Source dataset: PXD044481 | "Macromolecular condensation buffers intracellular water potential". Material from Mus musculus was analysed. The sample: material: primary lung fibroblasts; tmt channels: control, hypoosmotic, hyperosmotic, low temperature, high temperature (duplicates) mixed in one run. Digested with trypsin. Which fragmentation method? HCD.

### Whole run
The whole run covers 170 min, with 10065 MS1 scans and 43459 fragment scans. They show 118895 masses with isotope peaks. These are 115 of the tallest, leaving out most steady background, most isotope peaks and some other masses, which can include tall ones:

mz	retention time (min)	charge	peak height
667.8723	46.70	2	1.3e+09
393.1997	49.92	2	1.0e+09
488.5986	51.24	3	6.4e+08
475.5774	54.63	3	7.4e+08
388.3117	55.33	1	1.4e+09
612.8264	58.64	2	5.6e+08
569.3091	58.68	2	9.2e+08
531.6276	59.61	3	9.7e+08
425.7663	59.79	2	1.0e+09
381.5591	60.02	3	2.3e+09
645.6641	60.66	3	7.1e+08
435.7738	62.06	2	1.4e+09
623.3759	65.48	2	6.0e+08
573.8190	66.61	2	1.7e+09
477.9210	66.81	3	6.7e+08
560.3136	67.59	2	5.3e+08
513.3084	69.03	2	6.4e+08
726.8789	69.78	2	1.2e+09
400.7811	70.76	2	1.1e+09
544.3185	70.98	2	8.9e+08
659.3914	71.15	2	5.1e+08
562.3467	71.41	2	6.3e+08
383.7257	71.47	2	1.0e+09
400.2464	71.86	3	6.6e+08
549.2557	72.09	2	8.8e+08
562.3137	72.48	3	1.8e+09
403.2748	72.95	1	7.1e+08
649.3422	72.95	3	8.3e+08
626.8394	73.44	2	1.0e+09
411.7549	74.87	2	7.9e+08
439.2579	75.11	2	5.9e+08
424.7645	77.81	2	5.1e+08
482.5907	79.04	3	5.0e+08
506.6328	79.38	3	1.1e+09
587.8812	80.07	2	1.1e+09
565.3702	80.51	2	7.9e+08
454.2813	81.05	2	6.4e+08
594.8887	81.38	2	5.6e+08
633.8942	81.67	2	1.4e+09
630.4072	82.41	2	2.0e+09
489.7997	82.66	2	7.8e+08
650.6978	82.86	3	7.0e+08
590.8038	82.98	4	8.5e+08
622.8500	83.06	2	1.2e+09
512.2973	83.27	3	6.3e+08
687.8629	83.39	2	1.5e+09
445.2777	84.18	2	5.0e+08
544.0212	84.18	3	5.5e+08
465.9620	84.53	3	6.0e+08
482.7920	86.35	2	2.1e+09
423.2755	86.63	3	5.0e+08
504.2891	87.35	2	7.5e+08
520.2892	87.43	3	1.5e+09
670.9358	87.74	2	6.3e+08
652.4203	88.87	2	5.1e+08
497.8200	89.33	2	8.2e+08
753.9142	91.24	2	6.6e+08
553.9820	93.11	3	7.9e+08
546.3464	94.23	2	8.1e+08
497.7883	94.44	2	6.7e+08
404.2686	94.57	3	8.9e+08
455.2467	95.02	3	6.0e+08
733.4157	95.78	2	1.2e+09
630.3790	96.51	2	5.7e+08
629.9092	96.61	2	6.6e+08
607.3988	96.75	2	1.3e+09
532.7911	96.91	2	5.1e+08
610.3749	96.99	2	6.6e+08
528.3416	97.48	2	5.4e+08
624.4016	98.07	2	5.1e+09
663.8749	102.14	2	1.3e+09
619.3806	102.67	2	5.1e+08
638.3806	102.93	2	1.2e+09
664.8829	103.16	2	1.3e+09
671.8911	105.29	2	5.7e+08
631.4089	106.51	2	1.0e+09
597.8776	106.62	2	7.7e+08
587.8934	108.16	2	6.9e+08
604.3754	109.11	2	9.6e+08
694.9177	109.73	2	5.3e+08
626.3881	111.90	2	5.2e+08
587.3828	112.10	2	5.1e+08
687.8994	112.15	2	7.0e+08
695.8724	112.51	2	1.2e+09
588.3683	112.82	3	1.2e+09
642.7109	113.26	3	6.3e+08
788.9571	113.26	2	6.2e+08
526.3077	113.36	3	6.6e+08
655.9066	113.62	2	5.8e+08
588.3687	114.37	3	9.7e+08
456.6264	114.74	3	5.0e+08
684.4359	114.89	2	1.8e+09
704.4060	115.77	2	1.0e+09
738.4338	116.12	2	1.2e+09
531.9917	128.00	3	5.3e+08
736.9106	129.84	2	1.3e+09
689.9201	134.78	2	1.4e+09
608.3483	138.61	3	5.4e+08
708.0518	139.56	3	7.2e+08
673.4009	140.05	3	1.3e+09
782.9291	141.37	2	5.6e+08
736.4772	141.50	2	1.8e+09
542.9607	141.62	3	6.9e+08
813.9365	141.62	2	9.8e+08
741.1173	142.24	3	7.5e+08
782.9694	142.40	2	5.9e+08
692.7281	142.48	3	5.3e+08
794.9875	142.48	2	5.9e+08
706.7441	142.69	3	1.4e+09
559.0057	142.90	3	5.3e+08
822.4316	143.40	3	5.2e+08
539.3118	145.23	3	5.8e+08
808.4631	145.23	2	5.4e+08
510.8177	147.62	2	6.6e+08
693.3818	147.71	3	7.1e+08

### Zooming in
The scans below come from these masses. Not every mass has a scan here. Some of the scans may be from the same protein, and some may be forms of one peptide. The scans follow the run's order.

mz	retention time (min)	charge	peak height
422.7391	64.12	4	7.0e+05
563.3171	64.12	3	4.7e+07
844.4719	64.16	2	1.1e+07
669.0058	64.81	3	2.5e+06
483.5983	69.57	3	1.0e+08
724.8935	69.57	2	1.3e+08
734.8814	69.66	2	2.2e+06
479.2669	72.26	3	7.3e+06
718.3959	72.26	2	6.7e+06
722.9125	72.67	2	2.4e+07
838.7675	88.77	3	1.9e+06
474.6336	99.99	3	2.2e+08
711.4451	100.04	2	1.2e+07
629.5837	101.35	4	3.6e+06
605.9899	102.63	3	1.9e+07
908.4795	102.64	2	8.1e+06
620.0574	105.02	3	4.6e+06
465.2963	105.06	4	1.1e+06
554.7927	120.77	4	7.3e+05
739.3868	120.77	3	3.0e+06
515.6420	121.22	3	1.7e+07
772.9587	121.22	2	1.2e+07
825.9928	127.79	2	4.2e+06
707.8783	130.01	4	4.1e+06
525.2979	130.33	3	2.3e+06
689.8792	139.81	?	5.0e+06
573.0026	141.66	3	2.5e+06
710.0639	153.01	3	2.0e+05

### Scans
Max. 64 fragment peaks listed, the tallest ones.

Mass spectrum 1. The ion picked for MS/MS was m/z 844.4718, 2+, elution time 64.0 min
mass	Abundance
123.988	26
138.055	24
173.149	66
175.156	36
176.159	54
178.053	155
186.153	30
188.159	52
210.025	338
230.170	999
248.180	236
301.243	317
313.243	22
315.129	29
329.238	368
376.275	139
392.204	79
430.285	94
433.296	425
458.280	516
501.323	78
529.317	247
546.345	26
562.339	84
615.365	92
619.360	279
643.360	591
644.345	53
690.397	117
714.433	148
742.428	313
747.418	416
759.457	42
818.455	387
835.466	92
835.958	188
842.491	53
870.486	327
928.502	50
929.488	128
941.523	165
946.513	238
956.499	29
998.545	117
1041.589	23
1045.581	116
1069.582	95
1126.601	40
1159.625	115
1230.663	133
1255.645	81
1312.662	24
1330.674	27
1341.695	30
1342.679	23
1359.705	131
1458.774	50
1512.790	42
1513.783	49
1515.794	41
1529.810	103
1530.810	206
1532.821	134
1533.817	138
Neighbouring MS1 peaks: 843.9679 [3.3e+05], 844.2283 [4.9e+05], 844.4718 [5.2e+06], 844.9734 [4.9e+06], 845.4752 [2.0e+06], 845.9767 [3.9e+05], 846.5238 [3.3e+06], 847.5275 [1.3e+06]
Top candidate: (+229.16)-VEANVQAGAGEGK(+229.16) - 99%
Assigned peaks: whole tag at 230.170 | a1 at 301.243 | internal EAN at 315.129 | b1 at 329.238 | y1 at 376.275 | a2 at 430.285 | y2 at 433.296 | b2 at 458.280 | a3 at 501.323 | b3 at 529.317 | y3 at 562.339 | a4 at 615.365 | y4 at 619.360 | b4 at 643.360 | y5 at 690.397 | a5 at 714.433 | b5 at 742.428 | y6 at 747.418 | y7 at 818.455 | prec-H2O 2+ at 835.466 | prec-NH3 2+ at 835.958 | a6 at 842.491 | b6 at 870.486 | y8-H2O at 928.502 | y8-NH3 at 929.488 | b7 at 941.523 | y8 at 946.513 | b8 at 998.545 | a9 at 1041.589 | y9 at 1045.581 | b9 at 1069.582 | b10 at 1126.601 | y10 at 1159.625 | y11 at 1230.663 | b11 at 1255.645 | b12 at 1312.662 | y12-H2O at 1341.695 | y12-NH3 at 1342.679 | y12 at 1359.705

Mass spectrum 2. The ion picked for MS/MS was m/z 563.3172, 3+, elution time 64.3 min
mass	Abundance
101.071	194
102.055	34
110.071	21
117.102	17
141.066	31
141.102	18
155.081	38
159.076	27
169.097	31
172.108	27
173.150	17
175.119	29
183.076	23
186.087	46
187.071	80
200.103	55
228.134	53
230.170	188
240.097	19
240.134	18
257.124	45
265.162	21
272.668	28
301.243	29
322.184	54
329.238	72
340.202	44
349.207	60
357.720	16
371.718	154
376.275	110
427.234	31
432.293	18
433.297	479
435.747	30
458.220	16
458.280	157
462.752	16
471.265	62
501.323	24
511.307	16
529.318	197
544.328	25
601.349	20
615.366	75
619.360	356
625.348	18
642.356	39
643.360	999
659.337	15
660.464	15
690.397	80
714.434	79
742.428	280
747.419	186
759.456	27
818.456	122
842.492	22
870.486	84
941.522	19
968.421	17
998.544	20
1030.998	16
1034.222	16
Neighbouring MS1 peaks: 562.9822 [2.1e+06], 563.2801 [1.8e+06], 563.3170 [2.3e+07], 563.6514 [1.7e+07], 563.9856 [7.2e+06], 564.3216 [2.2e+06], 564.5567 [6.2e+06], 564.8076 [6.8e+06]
The same neutral mass as scan 1, at another charge and at about the same time. The peaks in common include scan 1's b7, b8, y1, y2, y4, y5, y6 and y7.
Top candidate: (+229.16)-VEANVQAGAGEGK(+229.16) - 99%
Assigned peaks: immonium Q at 101.071 | immonium E at 102.055 | internal GE-CO at 159.076 | internal QA-CO at 172.108 | internal AN at 186.087 | internal GE at 187.071 | internal QA at 200.103 | internal VQ at 228.134 | whole tag at 230.170 | internal QAG at 257.124 | y3-H2O 2+ at 272.668 | a1 at 301.243 | b1 at 329.238 | y1 at 376.275 | y2 at 433.297 | b2 at 458.280 | a3 at 501.323 | b3-H2O at 511.307 | b3 at 529.318 | y3-H2O at 544.328 | y4-H2O at 601.349 | a4 at 615.366 | y4 at 619.360 | b4-H2O at 625.348 | b4 at 643.360 | y5 at 690.397 | a5 at 714.434 | b5 at 742.428 | y6 at 747.419 | y7 at 818.456 | a6 at 842.492 | b6 at 870.486 | b7 at 941.522 | b8 at 998.544

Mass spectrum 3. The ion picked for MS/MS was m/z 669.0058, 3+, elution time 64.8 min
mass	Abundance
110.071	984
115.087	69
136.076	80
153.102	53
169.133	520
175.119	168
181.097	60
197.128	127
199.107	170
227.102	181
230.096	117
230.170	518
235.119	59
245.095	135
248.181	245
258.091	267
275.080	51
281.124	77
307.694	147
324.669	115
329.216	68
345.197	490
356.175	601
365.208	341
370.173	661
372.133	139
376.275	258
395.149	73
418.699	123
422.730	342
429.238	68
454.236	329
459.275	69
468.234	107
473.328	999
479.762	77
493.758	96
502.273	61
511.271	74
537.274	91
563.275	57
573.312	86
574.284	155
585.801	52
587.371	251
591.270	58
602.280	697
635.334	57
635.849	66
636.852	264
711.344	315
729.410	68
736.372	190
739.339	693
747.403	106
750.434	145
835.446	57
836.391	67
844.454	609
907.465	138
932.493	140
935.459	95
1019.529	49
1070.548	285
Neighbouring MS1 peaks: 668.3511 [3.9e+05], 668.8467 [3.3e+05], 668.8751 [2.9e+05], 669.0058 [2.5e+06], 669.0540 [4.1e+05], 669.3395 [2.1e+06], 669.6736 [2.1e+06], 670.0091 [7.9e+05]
Top candidate: (+229.16)-DPC(+57.02)HPVPEPC(+57.02)NPK(+229.16) - 99%
Assigned peaks: immonium H at 110.071 | internal PV-CO at 169.133 | internal PV at 197.128 | internal PE-CO at 199.107 | internal PE at 227.102 | internal PC(+57.02)-CO at 230.096 | whole tag at 230.170 | internal HP at 235.119 | internal PC(+57.02) at 258.091 | internal C(+57.02)N at 275.080 | b1 at 345.197 | b4 2+ at 370.173 | internal PC(+57.02)N at 372.133 | y1 at 376.275 | internal PC(+57.02)H at 395.149 | b5 2+ at 418.699 | y5 2+ at 422.730 | b6 2+ at 468.234 | y2 at 473.328 | a3 at 574.284 | y3 at 587.371 | internal PC(+57.02)HPV at 591.270 | b3 at 602.280 | a4 at 711.344 | b4 at 739.339 | y4 at 747.403 | b5 at 836.391 | y5 at 844.454 | a6 at 907.465 | b6 at 935.459 | y7 at 1070.548
Probably co-isolated: (+229.16)-RLDDQESPVYAAQQR, 3+, precursor 669.01. Ions: y1 at 175.119 | y4 at 502.273 | y5 at 573.312 | b4 at 729.410 | y6 at 736.372 | y7 at 835.446 | y8 at 932.493 | y9 at 1019.529

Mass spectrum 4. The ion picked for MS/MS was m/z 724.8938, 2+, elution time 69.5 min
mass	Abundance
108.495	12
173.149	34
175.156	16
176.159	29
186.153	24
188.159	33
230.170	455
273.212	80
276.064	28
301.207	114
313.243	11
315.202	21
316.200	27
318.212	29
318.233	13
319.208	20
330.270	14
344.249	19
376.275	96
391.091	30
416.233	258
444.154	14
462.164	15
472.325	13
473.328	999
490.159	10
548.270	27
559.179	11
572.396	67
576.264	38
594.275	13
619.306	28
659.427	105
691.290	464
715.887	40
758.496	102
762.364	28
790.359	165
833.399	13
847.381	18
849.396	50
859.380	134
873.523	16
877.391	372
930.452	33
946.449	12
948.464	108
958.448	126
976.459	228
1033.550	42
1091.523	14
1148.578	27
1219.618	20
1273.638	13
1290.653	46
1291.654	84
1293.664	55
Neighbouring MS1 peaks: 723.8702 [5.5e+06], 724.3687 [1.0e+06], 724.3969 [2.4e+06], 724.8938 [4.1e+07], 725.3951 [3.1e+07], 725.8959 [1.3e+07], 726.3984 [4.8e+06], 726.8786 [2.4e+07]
Top candidate: (+229.16)-ADC(+57.02)DVSVPK(+229.16) - 99%
Assigned peaks: whole tag at 230.170 | a1 at 273.212 | internal DC(+57.02) at 276.064 | b1 at 301.207 | y1 at 376.275 | internal DC(+57.02)D at 391.091 | b2 at 416.233 | internal C(+57.02)DVS at 462.164 | y2 at 473.328 | internal DC(+57.02)DV at 490.159 | a3 at 548.270 | y3 at 572.396 | b3 at 576.264 | y4 at 659.427 | b4 at 691.290 | prec-H2O 2+ at 715.887 | y5 at 758.496 | a5 at 762.364 | b5 at 790.359 | a6 at 849.396 | b6-H2O at 859.380 | y6 at 873.523 | b6 at 877.391 | a7 at 948.464 | b7-H2O at 958.448 | b7 at 976.459 | y7 at 1033.550 | y8 at 1148.578

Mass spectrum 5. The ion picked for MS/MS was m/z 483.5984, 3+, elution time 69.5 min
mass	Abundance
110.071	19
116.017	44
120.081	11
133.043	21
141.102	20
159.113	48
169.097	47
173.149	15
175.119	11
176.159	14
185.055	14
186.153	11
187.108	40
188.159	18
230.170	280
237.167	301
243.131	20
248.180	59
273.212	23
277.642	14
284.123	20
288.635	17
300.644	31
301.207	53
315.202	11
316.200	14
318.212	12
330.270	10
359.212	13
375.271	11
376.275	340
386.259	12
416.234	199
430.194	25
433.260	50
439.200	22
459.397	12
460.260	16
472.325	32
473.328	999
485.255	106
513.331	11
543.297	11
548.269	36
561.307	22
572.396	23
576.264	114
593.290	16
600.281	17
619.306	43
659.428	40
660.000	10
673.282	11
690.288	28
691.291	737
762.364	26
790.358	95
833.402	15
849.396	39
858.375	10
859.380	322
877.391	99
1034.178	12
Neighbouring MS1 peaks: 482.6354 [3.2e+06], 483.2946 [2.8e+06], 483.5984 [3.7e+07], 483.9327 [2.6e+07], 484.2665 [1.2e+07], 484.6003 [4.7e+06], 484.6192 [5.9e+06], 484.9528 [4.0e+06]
Same neutral mass as scan 4, in a different charge state and at about the same time. Recurring here: that scan's b3, b4, b5, b6, y1, y2, y3 and y4.
Top candidate: (+229.16)-ADC(+57.02)DVSVPK(+229.16) - 99%
Assigned peaks: immonium C(cam) at 133.043 | internal VS-CO at 159.113 | internal VS-H2O at 169.097 | internal VS at 187.108 | whole tag at 230.170 | y2 2+ at 237.167 | a1 at 273.212 | b1 at 301.207 | y1 at 376.275 | b2 at 416.234 | y2 at 473.328 | a3 at 548.269 | y3 at 572.396 | b3 at 576.264 | y4 at 659.428 | b4-H2O at 673.282 | b4 at 691.291 | a5 at 762.364 | b5 at 790.358 | a6 at 849.396 | b6-H2O at 859.380 | b6 at 877.391

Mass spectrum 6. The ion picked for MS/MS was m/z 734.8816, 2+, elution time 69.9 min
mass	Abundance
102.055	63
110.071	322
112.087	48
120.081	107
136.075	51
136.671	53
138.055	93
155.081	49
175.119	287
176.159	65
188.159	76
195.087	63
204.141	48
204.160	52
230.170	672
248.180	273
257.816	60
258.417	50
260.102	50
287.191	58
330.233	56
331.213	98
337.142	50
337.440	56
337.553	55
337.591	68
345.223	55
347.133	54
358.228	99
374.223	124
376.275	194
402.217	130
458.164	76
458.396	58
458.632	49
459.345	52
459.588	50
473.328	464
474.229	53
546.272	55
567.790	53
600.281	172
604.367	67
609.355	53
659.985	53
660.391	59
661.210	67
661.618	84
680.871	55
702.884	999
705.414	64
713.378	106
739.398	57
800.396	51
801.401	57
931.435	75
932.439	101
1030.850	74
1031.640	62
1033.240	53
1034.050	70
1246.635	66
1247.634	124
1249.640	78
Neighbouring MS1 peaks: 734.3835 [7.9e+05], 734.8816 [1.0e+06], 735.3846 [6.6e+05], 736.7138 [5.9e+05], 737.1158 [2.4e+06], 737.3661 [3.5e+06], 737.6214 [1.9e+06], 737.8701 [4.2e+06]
Top candidate: (+229.16)-GDM(+15.99)DVTMPK(+229.16) with an M+1 precursor - 99%
Assigned peaks: whole tag at 230.170 | b1 at 287.191 | a2 at 374.223 | y1 at 376.275 | b2 at 402.217 | y2 at 473.328 | b4-CH4SO at 600.281 | y3 at 604.367 | y4 at 705.414 | b6-CH4SO at 800.396 | b6-CH4SO 13C at 801.401 | b7-CH4SO at 931.435 | b7-CH4SO 13C at 932.439

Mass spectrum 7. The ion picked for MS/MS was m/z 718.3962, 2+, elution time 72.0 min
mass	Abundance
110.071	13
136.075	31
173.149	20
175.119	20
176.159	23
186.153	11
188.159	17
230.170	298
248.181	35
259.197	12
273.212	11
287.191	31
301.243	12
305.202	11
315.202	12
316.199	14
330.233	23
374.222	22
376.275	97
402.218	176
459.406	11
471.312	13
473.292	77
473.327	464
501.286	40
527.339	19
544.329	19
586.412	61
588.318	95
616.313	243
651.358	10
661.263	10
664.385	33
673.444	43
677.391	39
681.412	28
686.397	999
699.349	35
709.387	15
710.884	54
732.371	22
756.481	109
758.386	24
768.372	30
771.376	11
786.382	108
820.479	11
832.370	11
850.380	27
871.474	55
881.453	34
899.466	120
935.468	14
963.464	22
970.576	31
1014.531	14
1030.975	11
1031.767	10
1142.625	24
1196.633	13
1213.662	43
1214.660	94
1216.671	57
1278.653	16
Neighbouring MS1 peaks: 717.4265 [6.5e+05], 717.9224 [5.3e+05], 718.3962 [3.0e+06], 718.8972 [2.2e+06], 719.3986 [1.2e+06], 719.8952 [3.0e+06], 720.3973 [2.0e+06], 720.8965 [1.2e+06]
Top candidate: (+229.16)-GDVDM(+15.99)SLPK(+229.16) - 99%
Assigned peaks: whole tag at 230.170 | a1 at 259.197 | b1 at 287.191 | a2 at 374.222 | y1 at 376.275 | b2 at 402.218 | a3 at 473.292 | y2 at 473.327 | b3 at 501.286 | y3 at 586.412 | a4 at 588.318 | b4 at 616.313 | y4 at 673.444 | prec-CH4SO 2+ at 686.397 | b5-CH4SO at 699.349 | prec-H2O 2+ at 709.387 | y5-CH4SO at 756.481 | b6-CH4SO at 786.382 | y5 at 820.479 | b6-H2O at 832.370 | b6 at 850.380 | b7-CH4SO at 899.466 | a7 at 935.468 | b7 at 963.464 | y7-CH4SO at 970.576

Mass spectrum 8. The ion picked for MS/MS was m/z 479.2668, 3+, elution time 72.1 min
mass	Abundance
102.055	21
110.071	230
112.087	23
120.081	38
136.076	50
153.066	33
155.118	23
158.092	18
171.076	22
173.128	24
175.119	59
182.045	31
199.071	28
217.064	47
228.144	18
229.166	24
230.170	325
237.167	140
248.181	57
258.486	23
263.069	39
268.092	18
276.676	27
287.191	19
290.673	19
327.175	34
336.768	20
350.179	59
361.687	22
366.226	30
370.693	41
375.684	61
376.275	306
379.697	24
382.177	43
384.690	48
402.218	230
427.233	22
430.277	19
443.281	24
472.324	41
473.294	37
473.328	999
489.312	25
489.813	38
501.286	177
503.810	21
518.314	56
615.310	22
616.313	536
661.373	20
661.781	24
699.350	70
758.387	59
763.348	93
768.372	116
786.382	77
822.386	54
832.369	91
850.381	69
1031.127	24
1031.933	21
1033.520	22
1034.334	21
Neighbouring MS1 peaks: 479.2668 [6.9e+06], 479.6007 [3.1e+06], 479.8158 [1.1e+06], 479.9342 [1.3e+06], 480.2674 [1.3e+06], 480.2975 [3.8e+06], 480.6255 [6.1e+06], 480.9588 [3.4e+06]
Same neutral mass as scan 7, in a different charge state and at about the same time. Shared peaks include that scan's b1, b2, b3, b4, b6, y1 and y2.
Top candidate: (+229.16)-GDVDM(+15.99)SLPK(+229.16) - 99%
Assigned peaks: whole tag at 230.170 | y2 2+ at 237.167 | internal DM(+15.99) at 263.069 | b1 at 287.191 | y1 at 376.275 | b2 at 402.218 | a3 at 473.294 | y2 at 473.328 | b3 at 501.286 | b4 at 616.313 | b5-CH4SO at 699.350 | b5 at 763.348 | b6-CH4SO at 786.382 | a6 at 822.386 | b6-H2O at 832.369 | b6 at 850.381

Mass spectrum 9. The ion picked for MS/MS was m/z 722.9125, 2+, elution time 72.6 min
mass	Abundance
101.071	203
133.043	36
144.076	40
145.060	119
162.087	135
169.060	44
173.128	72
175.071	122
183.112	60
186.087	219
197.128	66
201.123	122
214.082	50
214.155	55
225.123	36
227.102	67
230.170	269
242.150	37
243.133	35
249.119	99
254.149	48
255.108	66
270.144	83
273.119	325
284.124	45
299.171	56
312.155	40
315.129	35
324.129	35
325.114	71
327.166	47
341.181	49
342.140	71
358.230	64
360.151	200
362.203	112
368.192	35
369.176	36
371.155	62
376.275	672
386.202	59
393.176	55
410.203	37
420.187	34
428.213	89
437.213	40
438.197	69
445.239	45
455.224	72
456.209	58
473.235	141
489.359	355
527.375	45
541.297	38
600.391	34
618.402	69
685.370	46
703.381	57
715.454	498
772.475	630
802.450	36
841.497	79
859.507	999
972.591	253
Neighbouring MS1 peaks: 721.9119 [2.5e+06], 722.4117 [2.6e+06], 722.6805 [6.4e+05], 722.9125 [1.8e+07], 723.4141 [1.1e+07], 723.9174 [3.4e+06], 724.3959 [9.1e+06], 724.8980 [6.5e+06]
Top candidate: LSSGQISGPEIK(+229.16) - 99%
Assigned peaks: immonium Q at 101.071 | internal SG at 145.060 | a2 at 173.128 | internal SS at 175.071 | b2-H2O at 183.112 | internal GQ at 186.087 | b2 at 201.123 | internal QI-CO at 214.155 | internal EI-H2O at 225.123 | internal PE at 227.102 | whole tag at 230.170 | internal QI at 242.150 | internal EI at 243.133 | internal SGQ-H2O at 255.108 | b3-H2O at 270.144 | internal SGQ at 273.119 | internal GPE at 284.124 | internal GQI at 299.171 | b4-H2O at 327.166 | internal SSGQ at 360.151 | internal SGPE at 371.155 | y1 at 376.275 | internal SGQI at 386.202 | a5 at 445.239 | b5-H2O at 455.224 | b5-NH3 at 456.209 | b5 at 473.235 | y2 at 489.359 | y3-H2O at 600.391 | y3 at 618.402 | y4 at 715.454 | y5 at 772.475 | y6-H2O at 841.497 | y6 at 859.507 | y7 at 972.591

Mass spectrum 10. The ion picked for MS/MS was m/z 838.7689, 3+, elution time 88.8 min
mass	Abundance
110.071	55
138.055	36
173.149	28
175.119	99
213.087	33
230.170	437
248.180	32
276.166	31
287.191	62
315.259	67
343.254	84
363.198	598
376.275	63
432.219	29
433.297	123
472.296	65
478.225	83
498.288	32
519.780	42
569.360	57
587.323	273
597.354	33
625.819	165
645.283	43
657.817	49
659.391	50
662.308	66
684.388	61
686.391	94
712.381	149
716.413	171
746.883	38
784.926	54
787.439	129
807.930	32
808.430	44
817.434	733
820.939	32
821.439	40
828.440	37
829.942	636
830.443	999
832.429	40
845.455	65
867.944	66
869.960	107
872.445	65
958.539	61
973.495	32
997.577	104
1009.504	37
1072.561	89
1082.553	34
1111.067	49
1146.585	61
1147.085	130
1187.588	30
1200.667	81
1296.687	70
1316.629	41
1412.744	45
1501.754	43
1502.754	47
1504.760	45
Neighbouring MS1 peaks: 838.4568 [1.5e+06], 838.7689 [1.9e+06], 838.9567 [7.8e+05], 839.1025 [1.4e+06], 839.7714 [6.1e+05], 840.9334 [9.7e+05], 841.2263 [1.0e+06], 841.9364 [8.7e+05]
Top candidate: (+229.16)-GPNVDM(+15.99)SRPDIEIEGPEGK(+229.16) - 90%
Assigned peaks: whole tag at 230.170 | b1 at 287.191 | y1 at 376.275 | y2 at 433.297 | b3 at 498.288 | a4 at 569.360 | b4 at 597.354 | b10 2+ at 657.817 | y4 at 659.391 | a5 at 684.388 | b5 at 712.381 | y5 at 716.413 | y12 2+ at 784.926 | prec-CH4SO 3+ at 817.434 | y13 2+ at 828.440 | y6 at 845.455 | y7 at 958.539 | y9 at 1200.667 | y11 at 1412.744

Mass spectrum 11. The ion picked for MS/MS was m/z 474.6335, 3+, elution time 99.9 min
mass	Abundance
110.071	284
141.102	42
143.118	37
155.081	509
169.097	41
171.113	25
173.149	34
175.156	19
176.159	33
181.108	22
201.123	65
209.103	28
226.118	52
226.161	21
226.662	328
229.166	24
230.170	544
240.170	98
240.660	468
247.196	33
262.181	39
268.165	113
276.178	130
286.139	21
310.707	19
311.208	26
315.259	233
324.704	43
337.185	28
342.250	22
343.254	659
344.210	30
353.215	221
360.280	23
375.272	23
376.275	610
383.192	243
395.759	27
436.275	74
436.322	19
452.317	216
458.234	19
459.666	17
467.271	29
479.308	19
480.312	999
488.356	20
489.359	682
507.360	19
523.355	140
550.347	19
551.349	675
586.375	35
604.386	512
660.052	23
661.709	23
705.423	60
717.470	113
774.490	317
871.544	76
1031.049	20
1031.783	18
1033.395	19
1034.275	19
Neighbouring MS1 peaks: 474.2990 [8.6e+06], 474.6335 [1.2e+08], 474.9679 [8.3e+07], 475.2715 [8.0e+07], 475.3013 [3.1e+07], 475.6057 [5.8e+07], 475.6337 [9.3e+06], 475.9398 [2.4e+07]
Top candidate: (+229.16)-LHAPGLDLK(+229.16) - 99%
Assigned peaks: immonium H at 110.071 | internal AP-CO at 141.102 | internal GL-CO at 143.118 | internal PG at 155.081 | internal AP at 169.097 | internal GL at 171.113 | internal HA-CO at 181.108 | internal HA at 209.103 | internal APG at 226.118 | whole tag at 230.170 | b2 2+ at 240.660 | internal PGL at 268.165 | b3 2+ at 276.178 | internal GLD at 286.139 | a1 at 315.259 | b4 2+ at 324.704 | b1 at 343.254 | b5-H2O 2+ at 344.210 | b5 2+ at 353.215 | y1 at 376.275 | internal PGLD at 383.192 | y6 2+ at 436.275 | a2 at 452.317 | b7 2+ at 467.271 | b2 at 480.312 | y2 at 489.359 | a3 at 523.355 | b3 at 551.349 | y3-H2O at 586.375 | y3 at 604.386 | b5 at 705.423 | y4 at 717.470 | y5 at 774.490 | y6 at 871.544

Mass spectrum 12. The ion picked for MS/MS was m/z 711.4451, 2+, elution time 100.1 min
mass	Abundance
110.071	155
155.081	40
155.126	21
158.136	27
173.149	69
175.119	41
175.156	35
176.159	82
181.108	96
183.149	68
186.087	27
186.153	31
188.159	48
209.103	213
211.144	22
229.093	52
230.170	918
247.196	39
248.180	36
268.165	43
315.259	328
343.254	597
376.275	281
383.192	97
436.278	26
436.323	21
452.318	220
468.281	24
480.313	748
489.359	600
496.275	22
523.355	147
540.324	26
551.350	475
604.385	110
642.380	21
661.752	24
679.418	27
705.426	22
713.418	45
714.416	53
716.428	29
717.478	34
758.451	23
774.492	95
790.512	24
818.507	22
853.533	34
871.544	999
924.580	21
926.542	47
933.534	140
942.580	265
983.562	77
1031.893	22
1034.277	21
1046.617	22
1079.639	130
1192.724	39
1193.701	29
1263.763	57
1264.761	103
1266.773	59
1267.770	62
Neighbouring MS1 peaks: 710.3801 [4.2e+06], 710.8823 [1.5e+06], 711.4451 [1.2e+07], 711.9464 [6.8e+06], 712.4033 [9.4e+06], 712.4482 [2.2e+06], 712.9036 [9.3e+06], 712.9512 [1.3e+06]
Same neutral mass as scan 11, in a different charge state and at about the same time. Recurring here: scan 11's b3, b5, y1, y2, y3, y5, y6 and y6 2+.
Top candidate: (+229.16)-LHAPGLDLK(+229.16) - 99%
Assigned peaks: immonium H at 110.071 | internal PG at 155.081 | internal HA-CO at 181.108 | internal HA at 209.103 | whole tag at 230.170 | internal PGL at 268.165 | a1 at 315.259 | b1 at 343.254 | y1 at 376.275 | internal PGLD at 383.192 | y6 2+ at 436.278 | a2 at 452.318 | b2 at 480.313 | y2 at 489.359 | internal PGLDL at 496.275 | a3 at 523.355 | y8 2+ at 540.324 | b3 at 551.350 | y3 at 604.385 | b5 at 705.426 | y5 at 774.492 | a6 at 790.512 | b6 at 818.507 | y6-H2O at 853.533 | y6 at 871.544 | b7 at 933.534 | y7 at 942.580 | b8 at 1046.617 | y8 at 1079.639

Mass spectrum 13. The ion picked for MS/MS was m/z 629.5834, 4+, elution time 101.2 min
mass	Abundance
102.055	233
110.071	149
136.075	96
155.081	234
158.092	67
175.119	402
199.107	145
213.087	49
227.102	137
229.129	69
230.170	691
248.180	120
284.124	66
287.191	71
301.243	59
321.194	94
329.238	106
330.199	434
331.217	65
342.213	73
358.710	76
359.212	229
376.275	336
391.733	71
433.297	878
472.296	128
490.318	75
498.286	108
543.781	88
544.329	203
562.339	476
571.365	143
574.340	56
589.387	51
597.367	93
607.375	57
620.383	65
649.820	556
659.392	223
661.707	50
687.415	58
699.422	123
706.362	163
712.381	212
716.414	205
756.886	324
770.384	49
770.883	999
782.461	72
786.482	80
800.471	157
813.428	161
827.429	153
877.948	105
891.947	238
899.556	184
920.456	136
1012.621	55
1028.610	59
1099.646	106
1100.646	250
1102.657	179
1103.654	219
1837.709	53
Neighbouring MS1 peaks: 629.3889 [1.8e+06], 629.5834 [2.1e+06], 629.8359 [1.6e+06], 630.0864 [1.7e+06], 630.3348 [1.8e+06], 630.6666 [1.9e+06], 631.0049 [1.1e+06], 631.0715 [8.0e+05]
Top candidate: (+229.16)-GPNVDMSRPDIEIEGP(+15.99)EGK(+229.16) with an M+1 precursor - 90%
Assigned peaks: immonium E at 102.055 | internal PD at 213.087 | whole tag at 230.170 | b1 at 287.191 | y1 at 376.275 | y2 at 433.297 | b3 at 498.286 | b8 2+ at 543.781 | y3-H2O at 544.329 | y3 at 562.339 | b10 2+ at 649.820 | b11 2+ at 706.362 | b5 at 712.381 | b12 2+ at 770.883 | b13 2+ at 827.429 | b14 2+ at 891.947 | b15 2+ at 920.456

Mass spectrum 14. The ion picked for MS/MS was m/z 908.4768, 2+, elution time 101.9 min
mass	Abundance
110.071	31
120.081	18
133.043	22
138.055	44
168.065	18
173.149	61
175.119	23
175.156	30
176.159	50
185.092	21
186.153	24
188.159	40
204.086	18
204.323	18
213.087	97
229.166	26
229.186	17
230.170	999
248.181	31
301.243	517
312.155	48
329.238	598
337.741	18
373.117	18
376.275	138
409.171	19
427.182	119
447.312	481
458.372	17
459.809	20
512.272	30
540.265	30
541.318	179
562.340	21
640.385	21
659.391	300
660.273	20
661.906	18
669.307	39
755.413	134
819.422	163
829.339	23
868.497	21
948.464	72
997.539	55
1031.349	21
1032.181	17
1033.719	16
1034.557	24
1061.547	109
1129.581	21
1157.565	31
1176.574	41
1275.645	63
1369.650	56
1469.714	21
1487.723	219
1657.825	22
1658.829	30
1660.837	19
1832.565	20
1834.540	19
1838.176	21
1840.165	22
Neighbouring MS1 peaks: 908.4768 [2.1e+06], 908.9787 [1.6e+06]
Top candidate: (+229.16)-VPDVDLEC(+57.02)PDAK(+229.16) - 99%
Assigned peaks: immonium C(cam) at 133.043 | internal PD-CO at 185.092 | internal PD at 213.087 | whole tag at 230.170 | a1 at 301.243 | internal PDV at 312.155 | b1 at 329.238 | internal C(+57.02)PD at 373.117 | y1 at 376.275 | internal PDVD at 427.182 | y2 at 447.312 | internal PDVDL at 540.265 | b3 at 541.318 | y3 at 562.340 | b4 at 640.385 | y4 at 659.391 | internal PDVDLE at 669.307 | b5 at 755.413 | y5 at 819.422 | b6 at 868.497 | y6 at 948.464 | b7 at 997.539 | y7 at 1061.547 | a8 at 1129.581 | b8 at 1157.565 | y8 at 1176.574 | y9 at 1275.645 | b10 at 1369.650 | y11-H2O at 1469.714 | y11 at 1487.723

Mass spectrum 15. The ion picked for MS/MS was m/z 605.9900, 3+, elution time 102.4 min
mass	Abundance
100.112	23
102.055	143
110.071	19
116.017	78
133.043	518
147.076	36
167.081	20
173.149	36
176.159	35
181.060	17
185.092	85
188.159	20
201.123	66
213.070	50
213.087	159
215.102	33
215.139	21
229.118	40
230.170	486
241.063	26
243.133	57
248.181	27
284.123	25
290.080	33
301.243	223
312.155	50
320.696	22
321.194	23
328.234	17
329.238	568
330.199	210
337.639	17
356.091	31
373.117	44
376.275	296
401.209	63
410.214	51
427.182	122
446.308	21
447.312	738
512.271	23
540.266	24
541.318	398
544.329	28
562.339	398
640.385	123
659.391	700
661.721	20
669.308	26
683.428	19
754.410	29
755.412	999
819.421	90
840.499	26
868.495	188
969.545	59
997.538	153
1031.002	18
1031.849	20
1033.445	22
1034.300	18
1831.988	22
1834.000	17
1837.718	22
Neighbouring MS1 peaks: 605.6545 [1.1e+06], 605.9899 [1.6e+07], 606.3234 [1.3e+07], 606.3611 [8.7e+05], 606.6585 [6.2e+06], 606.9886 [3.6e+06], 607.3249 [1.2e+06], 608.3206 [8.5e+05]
Same neutral mass as scan 14, at another charge. The peaks in common include that scan's b5, b6, b7, y1, y2, y3, y4 and y5.
Top candidate: (+229.16)-VPDVDLEC(+57.02)PDAK(+229.16) - 99%
Assigned peaks: immonium E at 102.055 | immonium C(cam) at 133.043 | internal PD-CO at 185.092 | internal DL-CO at 201.123 | internal PD at 213.087 | internal DV at 215.102 | internal LE-CO at 215.139 | internal DL at 229.118 | whole tag at 230.170 | internal LE at 243.133 | internal PDA at 284.123 | internal EC(+57.02) at 290.080 | a1 at 301.243 | internal PDV at 312.155 | y4-H2O 2+ at 321.194 | b1 at 329.238 | y4 2+ at 330.199 | internal C(+57.02)PD at 373.117 | y1 at 376.275 | y5-H2O 2+ at 401.209 | y5 2+ at 410.214 | internal PDVD at 427.182 | y2 at 447.312 | internal PDVDL at 540.266 | b3 at 541.318 | y3-H2O at 544.329 | y3 at 562.339 | b4 at 640.385 | y4 at 659.391 | internal PDVDLE at 669.308 | b5 at 755.412 | y5 at 819.421 | a6 at 840.499 | b6 at 868.495 | a7 at 969.545 | b7 at 997.538

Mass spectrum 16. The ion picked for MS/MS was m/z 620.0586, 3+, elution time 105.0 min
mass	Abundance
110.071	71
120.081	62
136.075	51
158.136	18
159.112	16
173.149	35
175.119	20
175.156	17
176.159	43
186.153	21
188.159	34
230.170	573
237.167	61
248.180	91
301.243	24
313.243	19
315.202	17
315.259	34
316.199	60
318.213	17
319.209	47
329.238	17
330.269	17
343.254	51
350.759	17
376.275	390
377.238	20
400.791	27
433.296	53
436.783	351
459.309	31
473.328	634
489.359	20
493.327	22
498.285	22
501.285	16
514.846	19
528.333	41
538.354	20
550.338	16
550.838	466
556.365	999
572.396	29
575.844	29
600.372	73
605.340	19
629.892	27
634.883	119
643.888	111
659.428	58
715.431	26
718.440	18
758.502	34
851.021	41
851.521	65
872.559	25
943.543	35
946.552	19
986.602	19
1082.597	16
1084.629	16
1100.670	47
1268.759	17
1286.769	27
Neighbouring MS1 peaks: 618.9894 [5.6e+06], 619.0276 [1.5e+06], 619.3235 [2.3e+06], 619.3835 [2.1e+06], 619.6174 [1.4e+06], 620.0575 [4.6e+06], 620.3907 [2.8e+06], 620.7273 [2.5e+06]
Top candidate: (+229.16)-IK(+229.16)GDIDVSVPK(+229.16) - 99%
Assigned peaks: whole tag at 230.170 | y2 2+ at 237.167 | a1 at 315.259 | b1 at 343.254 | b2 2+ at 350.759 | y1 at 376.275 | b4 2+ at 436.783 | y2 at 473.328 | b5 2+ at 493.327 | b6 2+ at 550.838 | y3 at 572.396 | b7 2+ at 600.372 | b8-H2O 2+ at 634.883 | b8 2+ at 643.888 | y4 at 659.428 | y5 at 758.502 | b4 at 872.559 | y7 at 986.602 | b6 at 1100.670 | b8-H2O at 1268.759 | b8 at 1286.769

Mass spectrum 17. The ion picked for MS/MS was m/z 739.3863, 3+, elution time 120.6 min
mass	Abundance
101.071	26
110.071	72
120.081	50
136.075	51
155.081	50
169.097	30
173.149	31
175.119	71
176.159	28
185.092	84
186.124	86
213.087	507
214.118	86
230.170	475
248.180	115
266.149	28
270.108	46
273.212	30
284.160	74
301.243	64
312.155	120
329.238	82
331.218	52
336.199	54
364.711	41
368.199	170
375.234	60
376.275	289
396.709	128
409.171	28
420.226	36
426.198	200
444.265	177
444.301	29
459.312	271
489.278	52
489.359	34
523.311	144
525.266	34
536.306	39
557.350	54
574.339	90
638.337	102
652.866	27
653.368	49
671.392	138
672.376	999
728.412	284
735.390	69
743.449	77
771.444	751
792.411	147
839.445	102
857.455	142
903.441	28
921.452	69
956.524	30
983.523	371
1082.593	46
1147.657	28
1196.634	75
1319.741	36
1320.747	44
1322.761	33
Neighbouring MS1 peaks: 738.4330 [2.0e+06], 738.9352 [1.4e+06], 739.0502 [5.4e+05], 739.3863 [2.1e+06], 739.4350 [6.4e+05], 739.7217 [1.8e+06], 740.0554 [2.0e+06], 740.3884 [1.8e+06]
Top candidate: (+229.16)-VDIDVPDVNVEGPDM(+15.99)K(+229.16) - 99%
Assigned peaks: internal GP at 155.081 | internal PD-CO at 185.092 | internal VN-CO at 186.124 | internal PD at 213.087 | internal VN at 214.118 | whole tag at 230.170 | internal GPD at 270.108 | a1 at 301.243 | internal DVP at 312.155 | b1 at 329.238 | y4-CH4SO 2+ at 336.199 | y5-CH4SO 2+ at 364.711 | y4 2+ at 368.199 | y1 at 376.275 | y5 2+ at 396.709 | internal PDVN at 426.198 | b2 at 444.265 | y2-CH4SO at 459.312 | y2 at 523.311 | internal PDVNV at 525.266 | b3 at 557.350 | y3-CH4SO at 574.339 | y3 at 638.337 | y4-CH4SO at 671.392 | b4 at 672.376 | y5-CH4SO at 728.412 | y4 at 735.390 | a5 at 743.449 | b5 at 771.444 | y5 at 792.411 | y6-CH4SO at 857.455 | y6-H2O at 903.441 | y6 at 921.452 | y7-CH4SO at 956.524 | b7 at 983.523 | b8 at 1082.593 | b9 at 1196.634

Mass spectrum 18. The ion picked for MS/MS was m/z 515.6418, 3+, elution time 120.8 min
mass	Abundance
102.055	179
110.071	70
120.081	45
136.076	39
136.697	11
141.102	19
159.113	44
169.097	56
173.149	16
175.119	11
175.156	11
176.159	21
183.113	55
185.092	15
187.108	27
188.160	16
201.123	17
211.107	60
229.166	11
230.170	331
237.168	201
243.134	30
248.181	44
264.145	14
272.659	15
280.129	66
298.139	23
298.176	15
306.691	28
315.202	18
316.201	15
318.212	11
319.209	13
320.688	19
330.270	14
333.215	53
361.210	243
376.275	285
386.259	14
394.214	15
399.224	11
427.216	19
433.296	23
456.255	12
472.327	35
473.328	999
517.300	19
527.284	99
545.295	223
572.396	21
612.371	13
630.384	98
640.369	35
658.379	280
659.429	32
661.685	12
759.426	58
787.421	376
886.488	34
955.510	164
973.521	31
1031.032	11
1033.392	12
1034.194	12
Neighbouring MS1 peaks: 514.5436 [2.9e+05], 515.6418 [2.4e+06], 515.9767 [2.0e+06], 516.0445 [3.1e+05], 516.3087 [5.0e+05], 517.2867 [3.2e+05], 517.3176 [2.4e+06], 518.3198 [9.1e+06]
Top candidate: (+229.16)-MPSLEVSVPK(+229.16) - 99%
Assigned peaks: immonium E at 102.055 | internal VS-CO at 159.113 | internal VS-H2O at 169.097 | internal SL-H2O at 183.113 | internal PS at 185.092 | internal VS at 187.108 | internal SL at 201.123 | whole tag at 230.170 | y2 2+ at 237.168 | internal LE at 243.134 | internal PSL at 298.176 | a1 at 333.215 | b1 at 361.210 | y1 at 376.275 | internal PSLE at 427.216 | y2 at 473.328 | a3 at 517.300 | b3-H2O at 527.284 | b3 at 545.295 | y3 at 572.396 | a4 at 630.384 | b4-H2O at 640.369 | b4 at 658.379 | y4 at 659.429 | a5 at 759.426 | b5 at 787.421 | b6 at 886.488 | b7-H2O at 955.510 | b7 at 973.521

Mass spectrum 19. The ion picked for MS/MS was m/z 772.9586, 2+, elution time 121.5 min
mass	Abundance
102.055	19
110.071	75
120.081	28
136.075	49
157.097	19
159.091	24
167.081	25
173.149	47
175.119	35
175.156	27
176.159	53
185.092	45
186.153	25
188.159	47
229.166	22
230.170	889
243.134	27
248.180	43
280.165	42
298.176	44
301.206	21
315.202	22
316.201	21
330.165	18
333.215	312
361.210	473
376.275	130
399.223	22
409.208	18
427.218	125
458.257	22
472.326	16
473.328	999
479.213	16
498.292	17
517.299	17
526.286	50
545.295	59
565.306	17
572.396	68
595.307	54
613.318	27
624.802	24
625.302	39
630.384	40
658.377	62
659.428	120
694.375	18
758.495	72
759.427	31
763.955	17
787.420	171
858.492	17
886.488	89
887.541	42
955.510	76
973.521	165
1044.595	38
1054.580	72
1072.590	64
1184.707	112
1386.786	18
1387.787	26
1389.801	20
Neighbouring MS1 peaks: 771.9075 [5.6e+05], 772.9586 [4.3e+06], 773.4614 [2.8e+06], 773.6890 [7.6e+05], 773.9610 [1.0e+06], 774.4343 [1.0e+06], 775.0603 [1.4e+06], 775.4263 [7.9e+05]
Same neutral mass as scan 18, at another charge. Shared peaks include scan 18's b4, b5, b6, b7, y1, y2, y3 and y4.
Top candidate: (+229.16)-MPSLEVSVPK(+229.16) - 99%
Assigned peaks: immonium E at 102.055 | internal PS-CO at 157.097 | internal PS-H2O at 167.081 | internal PS at 185.092 | whole tag at 230.170 | internal LE at 243.134 | internal PSL-H2O at 280.165 | internal PSL at 298.176 | internal SLE at 330.165 | a1 at 333.215 | b1 at 361.210 | y1 at 376.275 | internal PSLE at 427.218 | y2 at 473.328 | a3 at 517.299 | internal PSLEV at 526.286 | b3 at 545.295 | y3 at 572.396 | internal PSLEVS at 613.318 | a4 at 630.384 | b4 at 658.377 | y4 at 659.428 | y5 at 758.495 | a5 at 759.427 | prec-H2O 2+ at 763.955 | b5 at 787.420 | a6 at 858.492 | b6 at 886.488 | y6 at 887.541 | b7-H2O at 955.510 | b7 at 973.521 | a8 at 1044.595 | b8-H2O at 1054.580 | b8 at 1072.590 | y9 at 1184.707

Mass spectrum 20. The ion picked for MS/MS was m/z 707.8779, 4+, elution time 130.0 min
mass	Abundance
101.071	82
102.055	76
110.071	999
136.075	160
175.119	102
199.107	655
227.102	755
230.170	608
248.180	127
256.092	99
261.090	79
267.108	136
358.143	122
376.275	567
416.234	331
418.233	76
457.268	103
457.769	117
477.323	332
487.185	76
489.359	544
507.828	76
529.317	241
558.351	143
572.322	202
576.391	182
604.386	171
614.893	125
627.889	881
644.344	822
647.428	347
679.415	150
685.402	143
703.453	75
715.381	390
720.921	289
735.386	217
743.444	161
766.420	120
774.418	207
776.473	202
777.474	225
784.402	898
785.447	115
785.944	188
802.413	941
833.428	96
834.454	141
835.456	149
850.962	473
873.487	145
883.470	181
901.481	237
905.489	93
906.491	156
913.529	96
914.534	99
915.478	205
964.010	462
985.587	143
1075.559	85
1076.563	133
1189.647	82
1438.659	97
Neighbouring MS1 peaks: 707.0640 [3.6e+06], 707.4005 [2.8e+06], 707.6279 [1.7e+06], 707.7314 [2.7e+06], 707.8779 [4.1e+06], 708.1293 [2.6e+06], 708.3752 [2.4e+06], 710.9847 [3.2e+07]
Top candidate: (+229.16)-GEIDASVPEMEADLRGPQVDIK(+229.16) with an M+1 precursor - 99%
Assigned peaks: immonium Q at 101.071 | immonium E at 102.055 | internal PE-CO at 199.107 | internal PE at 227.102 | whole tag at 230.170 | internal EM at 261.090 | internal PEM at 358.143 | y1 at 376.275 | b2 at 416.234 | y10 3+ at 457.268 | internal PEME at 487.185 | y2 at 489.359 | b3 at 529.317 | y3 at 604.386 | y9 2+ at 627.889 | b4 at 644.344 | y10 2+ at 685.402 | y4 at 703.453 | b5 at 715.381 | y11 2+ at 720.921 | a6 at 774.418 | b6-H2O at 784.402 | y12 2+ at 785.447 | y12 2+ 13C at 785.944 | b6 at 802.413 | y13 2+ at 850.962 | a7 at 873.487 | b7-H2O at 883.470 | b7 at 901.481 | y14 2+ at 915.478 | y15 2+ at 964.010 | y7 at 985.587

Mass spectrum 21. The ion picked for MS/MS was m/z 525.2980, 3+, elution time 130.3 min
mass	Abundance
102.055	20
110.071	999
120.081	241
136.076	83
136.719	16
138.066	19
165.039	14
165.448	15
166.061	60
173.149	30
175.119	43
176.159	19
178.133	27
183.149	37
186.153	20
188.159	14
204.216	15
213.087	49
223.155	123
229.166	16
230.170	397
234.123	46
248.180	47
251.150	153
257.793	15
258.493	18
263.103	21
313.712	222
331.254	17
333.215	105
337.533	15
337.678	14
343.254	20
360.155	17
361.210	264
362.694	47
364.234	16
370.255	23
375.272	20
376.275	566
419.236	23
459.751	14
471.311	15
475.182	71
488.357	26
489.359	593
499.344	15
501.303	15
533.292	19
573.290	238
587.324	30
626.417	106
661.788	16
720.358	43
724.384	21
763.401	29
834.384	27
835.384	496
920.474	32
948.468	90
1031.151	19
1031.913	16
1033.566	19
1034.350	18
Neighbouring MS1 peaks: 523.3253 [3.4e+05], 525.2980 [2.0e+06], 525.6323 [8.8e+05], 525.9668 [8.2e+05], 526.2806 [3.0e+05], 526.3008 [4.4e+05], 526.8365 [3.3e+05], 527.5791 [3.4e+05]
Top candidate: (+229.16)-MPDFDLHLK(+229.16) - 99%
Assigned peaks: immonium H at 110.071 | immonium F at 120.081 | internal PD at 213.087 | internal LH-CO at 223.155 | whole tag at 230.170 | internal LH at 251.150 | internal DF at 263.103 | y3 2+ at 313.712 | a1 at 333.215 | internal PDF at 360.155 | b1 at 361.210 | internal LHL at 364.234 | y4 2+ at 370.255 | y1 at 376.275 | internal PDFD at 475.182 | y2 at 489.359 | y6 2+ at 501.303 | b3 at 573.290 | y3 at 626.417 | b4 at 720.358 | b5 at 835.384 | a6 at 920.474 | b6 at 948.468

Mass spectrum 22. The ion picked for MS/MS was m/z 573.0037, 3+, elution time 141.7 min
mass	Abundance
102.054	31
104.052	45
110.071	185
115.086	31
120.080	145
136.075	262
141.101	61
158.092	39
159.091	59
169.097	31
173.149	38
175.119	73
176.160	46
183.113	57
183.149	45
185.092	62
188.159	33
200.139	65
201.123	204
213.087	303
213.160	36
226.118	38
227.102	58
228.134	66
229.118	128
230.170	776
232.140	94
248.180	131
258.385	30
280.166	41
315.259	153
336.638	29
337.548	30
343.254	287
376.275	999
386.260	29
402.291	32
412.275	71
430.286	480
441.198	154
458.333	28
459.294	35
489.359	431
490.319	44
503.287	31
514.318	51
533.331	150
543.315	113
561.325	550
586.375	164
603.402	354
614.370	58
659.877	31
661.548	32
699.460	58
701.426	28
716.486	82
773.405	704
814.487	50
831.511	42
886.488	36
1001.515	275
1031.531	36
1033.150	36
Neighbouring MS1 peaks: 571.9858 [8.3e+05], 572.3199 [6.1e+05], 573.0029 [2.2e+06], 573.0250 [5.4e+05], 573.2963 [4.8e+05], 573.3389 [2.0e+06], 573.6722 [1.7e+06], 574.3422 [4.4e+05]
Top candidate: no reliable match

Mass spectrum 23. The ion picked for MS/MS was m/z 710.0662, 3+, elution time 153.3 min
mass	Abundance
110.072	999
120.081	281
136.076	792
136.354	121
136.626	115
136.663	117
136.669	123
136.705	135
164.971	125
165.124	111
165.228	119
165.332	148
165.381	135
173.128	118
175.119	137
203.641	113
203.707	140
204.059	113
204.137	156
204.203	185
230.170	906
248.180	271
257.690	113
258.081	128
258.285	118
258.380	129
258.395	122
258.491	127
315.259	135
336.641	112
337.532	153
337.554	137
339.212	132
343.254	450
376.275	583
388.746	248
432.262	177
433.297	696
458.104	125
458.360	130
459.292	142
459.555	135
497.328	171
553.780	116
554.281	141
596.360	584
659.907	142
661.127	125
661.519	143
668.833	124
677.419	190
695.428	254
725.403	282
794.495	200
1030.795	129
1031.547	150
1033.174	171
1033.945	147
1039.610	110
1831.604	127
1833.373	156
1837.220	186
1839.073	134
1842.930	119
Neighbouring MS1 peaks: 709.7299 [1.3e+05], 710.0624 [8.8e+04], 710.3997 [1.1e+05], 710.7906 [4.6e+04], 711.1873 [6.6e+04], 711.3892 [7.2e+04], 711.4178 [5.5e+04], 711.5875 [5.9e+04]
Top candidate: none found

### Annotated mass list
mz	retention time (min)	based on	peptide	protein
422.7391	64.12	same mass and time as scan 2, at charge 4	(+229.16)-VEANVQAGAGEGK(+229.16)	Ahnak
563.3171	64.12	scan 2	(+229.16)-VEANVQAGAGEGK(+229.16)	Ahnak
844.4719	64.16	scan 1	(+229.16)-VEANVQAGAGEGK(+229.16)	Ahnak
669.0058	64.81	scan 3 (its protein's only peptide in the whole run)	(+229.16)-DPC(+57.02)HPVPEPC(+57.02)NPK(+229.16)	Sprr1a (rests on one peptide)
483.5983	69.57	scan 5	(+229.16)-ADC(+57.02)DVSVPK(+229.16)	Ahnak
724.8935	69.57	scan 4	(+229.16)-ADC(+57.02)DVSVPK(+229.16)	Ahnak
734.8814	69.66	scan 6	(+229.16)-GDM(+15.99)DVTMPK(+229.16) with an M+1 precursor	Ahnak
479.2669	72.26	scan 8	(+229.16)-GDVDM(+15.99)SLPK(+229.16)	Ahnak
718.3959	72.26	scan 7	(+229.16)-GDVDM(+15.99)SLPK(+229.16)	Ahnak
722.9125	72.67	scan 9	LSSGQISGPEIK(+229.16)	Ahnak
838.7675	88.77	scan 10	(+229.16)-GPNVDM(+15.99)SRPDIEIEGPEGK(+229.16)	Ahnak
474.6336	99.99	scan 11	(+229.16)-LHAPGLDLK(+229.16)	Ahnak
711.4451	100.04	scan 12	(+229.16)-LHAPGLDLK(+229.16)	Ahnak
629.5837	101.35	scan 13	(+229.16)-GPNVDMSRPDIEIEGP(+15.99)EGK(+229.16) with an M+1 precursor	Ahnak
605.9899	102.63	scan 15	(+229.16)-VPDVDLEC(+57.02)PDAK(+229.16)	Ahnak
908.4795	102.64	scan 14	(+229.16)-VPDVDLEC(+57.02)PDAK(+229.16)	Ahnak
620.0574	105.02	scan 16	(+229.16)-IK(+229.16)GDIDVSVPK(+229.16)	Ahnak
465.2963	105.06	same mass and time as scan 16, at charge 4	(+229.16)-IK(+229.16)GDIDVSVPK(+229.16)	Ahnak
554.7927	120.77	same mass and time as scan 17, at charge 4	(+229.16)-VDIDVPDVNVEGPDM(+15.99)K(+229.16)	Ahnak
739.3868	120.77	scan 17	(+229.16)-VDIDVPDVNVEGPDM(+15.99)K(+229.16)	Ahnak
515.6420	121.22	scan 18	(+229.16)-MPSLEVSVPK(+229.16)	Ahnak
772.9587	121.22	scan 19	(+229.16)-MPSLEVSVPK(+229.16)	Ahnak
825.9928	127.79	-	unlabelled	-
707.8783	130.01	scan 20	(+229.16)-GEIDASVPEMEADLRGPQVDIK(+229.16) with an M+1 precursor	Ahnak
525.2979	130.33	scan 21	(+229.16)-MPDFDLHLK(+229.16)	Ahnak
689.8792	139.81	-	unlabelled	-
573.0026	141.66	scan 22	unlabelled	-
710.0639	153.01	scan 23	unlabelled	-

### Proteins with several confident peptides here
- Scans 1, 2, 4, 5, 6, 7, 8, 9, 10, 11, 12, 13, 14, 15, 16, 17, 18, 19, 20 and 21: 13 peptides of AHNAK nucleoprotein (Ahnak, E9Q616). These scans cover residues 1588-1596, 1781-1789, 1909-1930, 1938-1949, 2310-2320, 2401-2419, 2439-2447, 2835-2843, 4594-4609, 4684-4693, 5104-5112, 5286-5297 and 5460-5472 of its 5656 residues.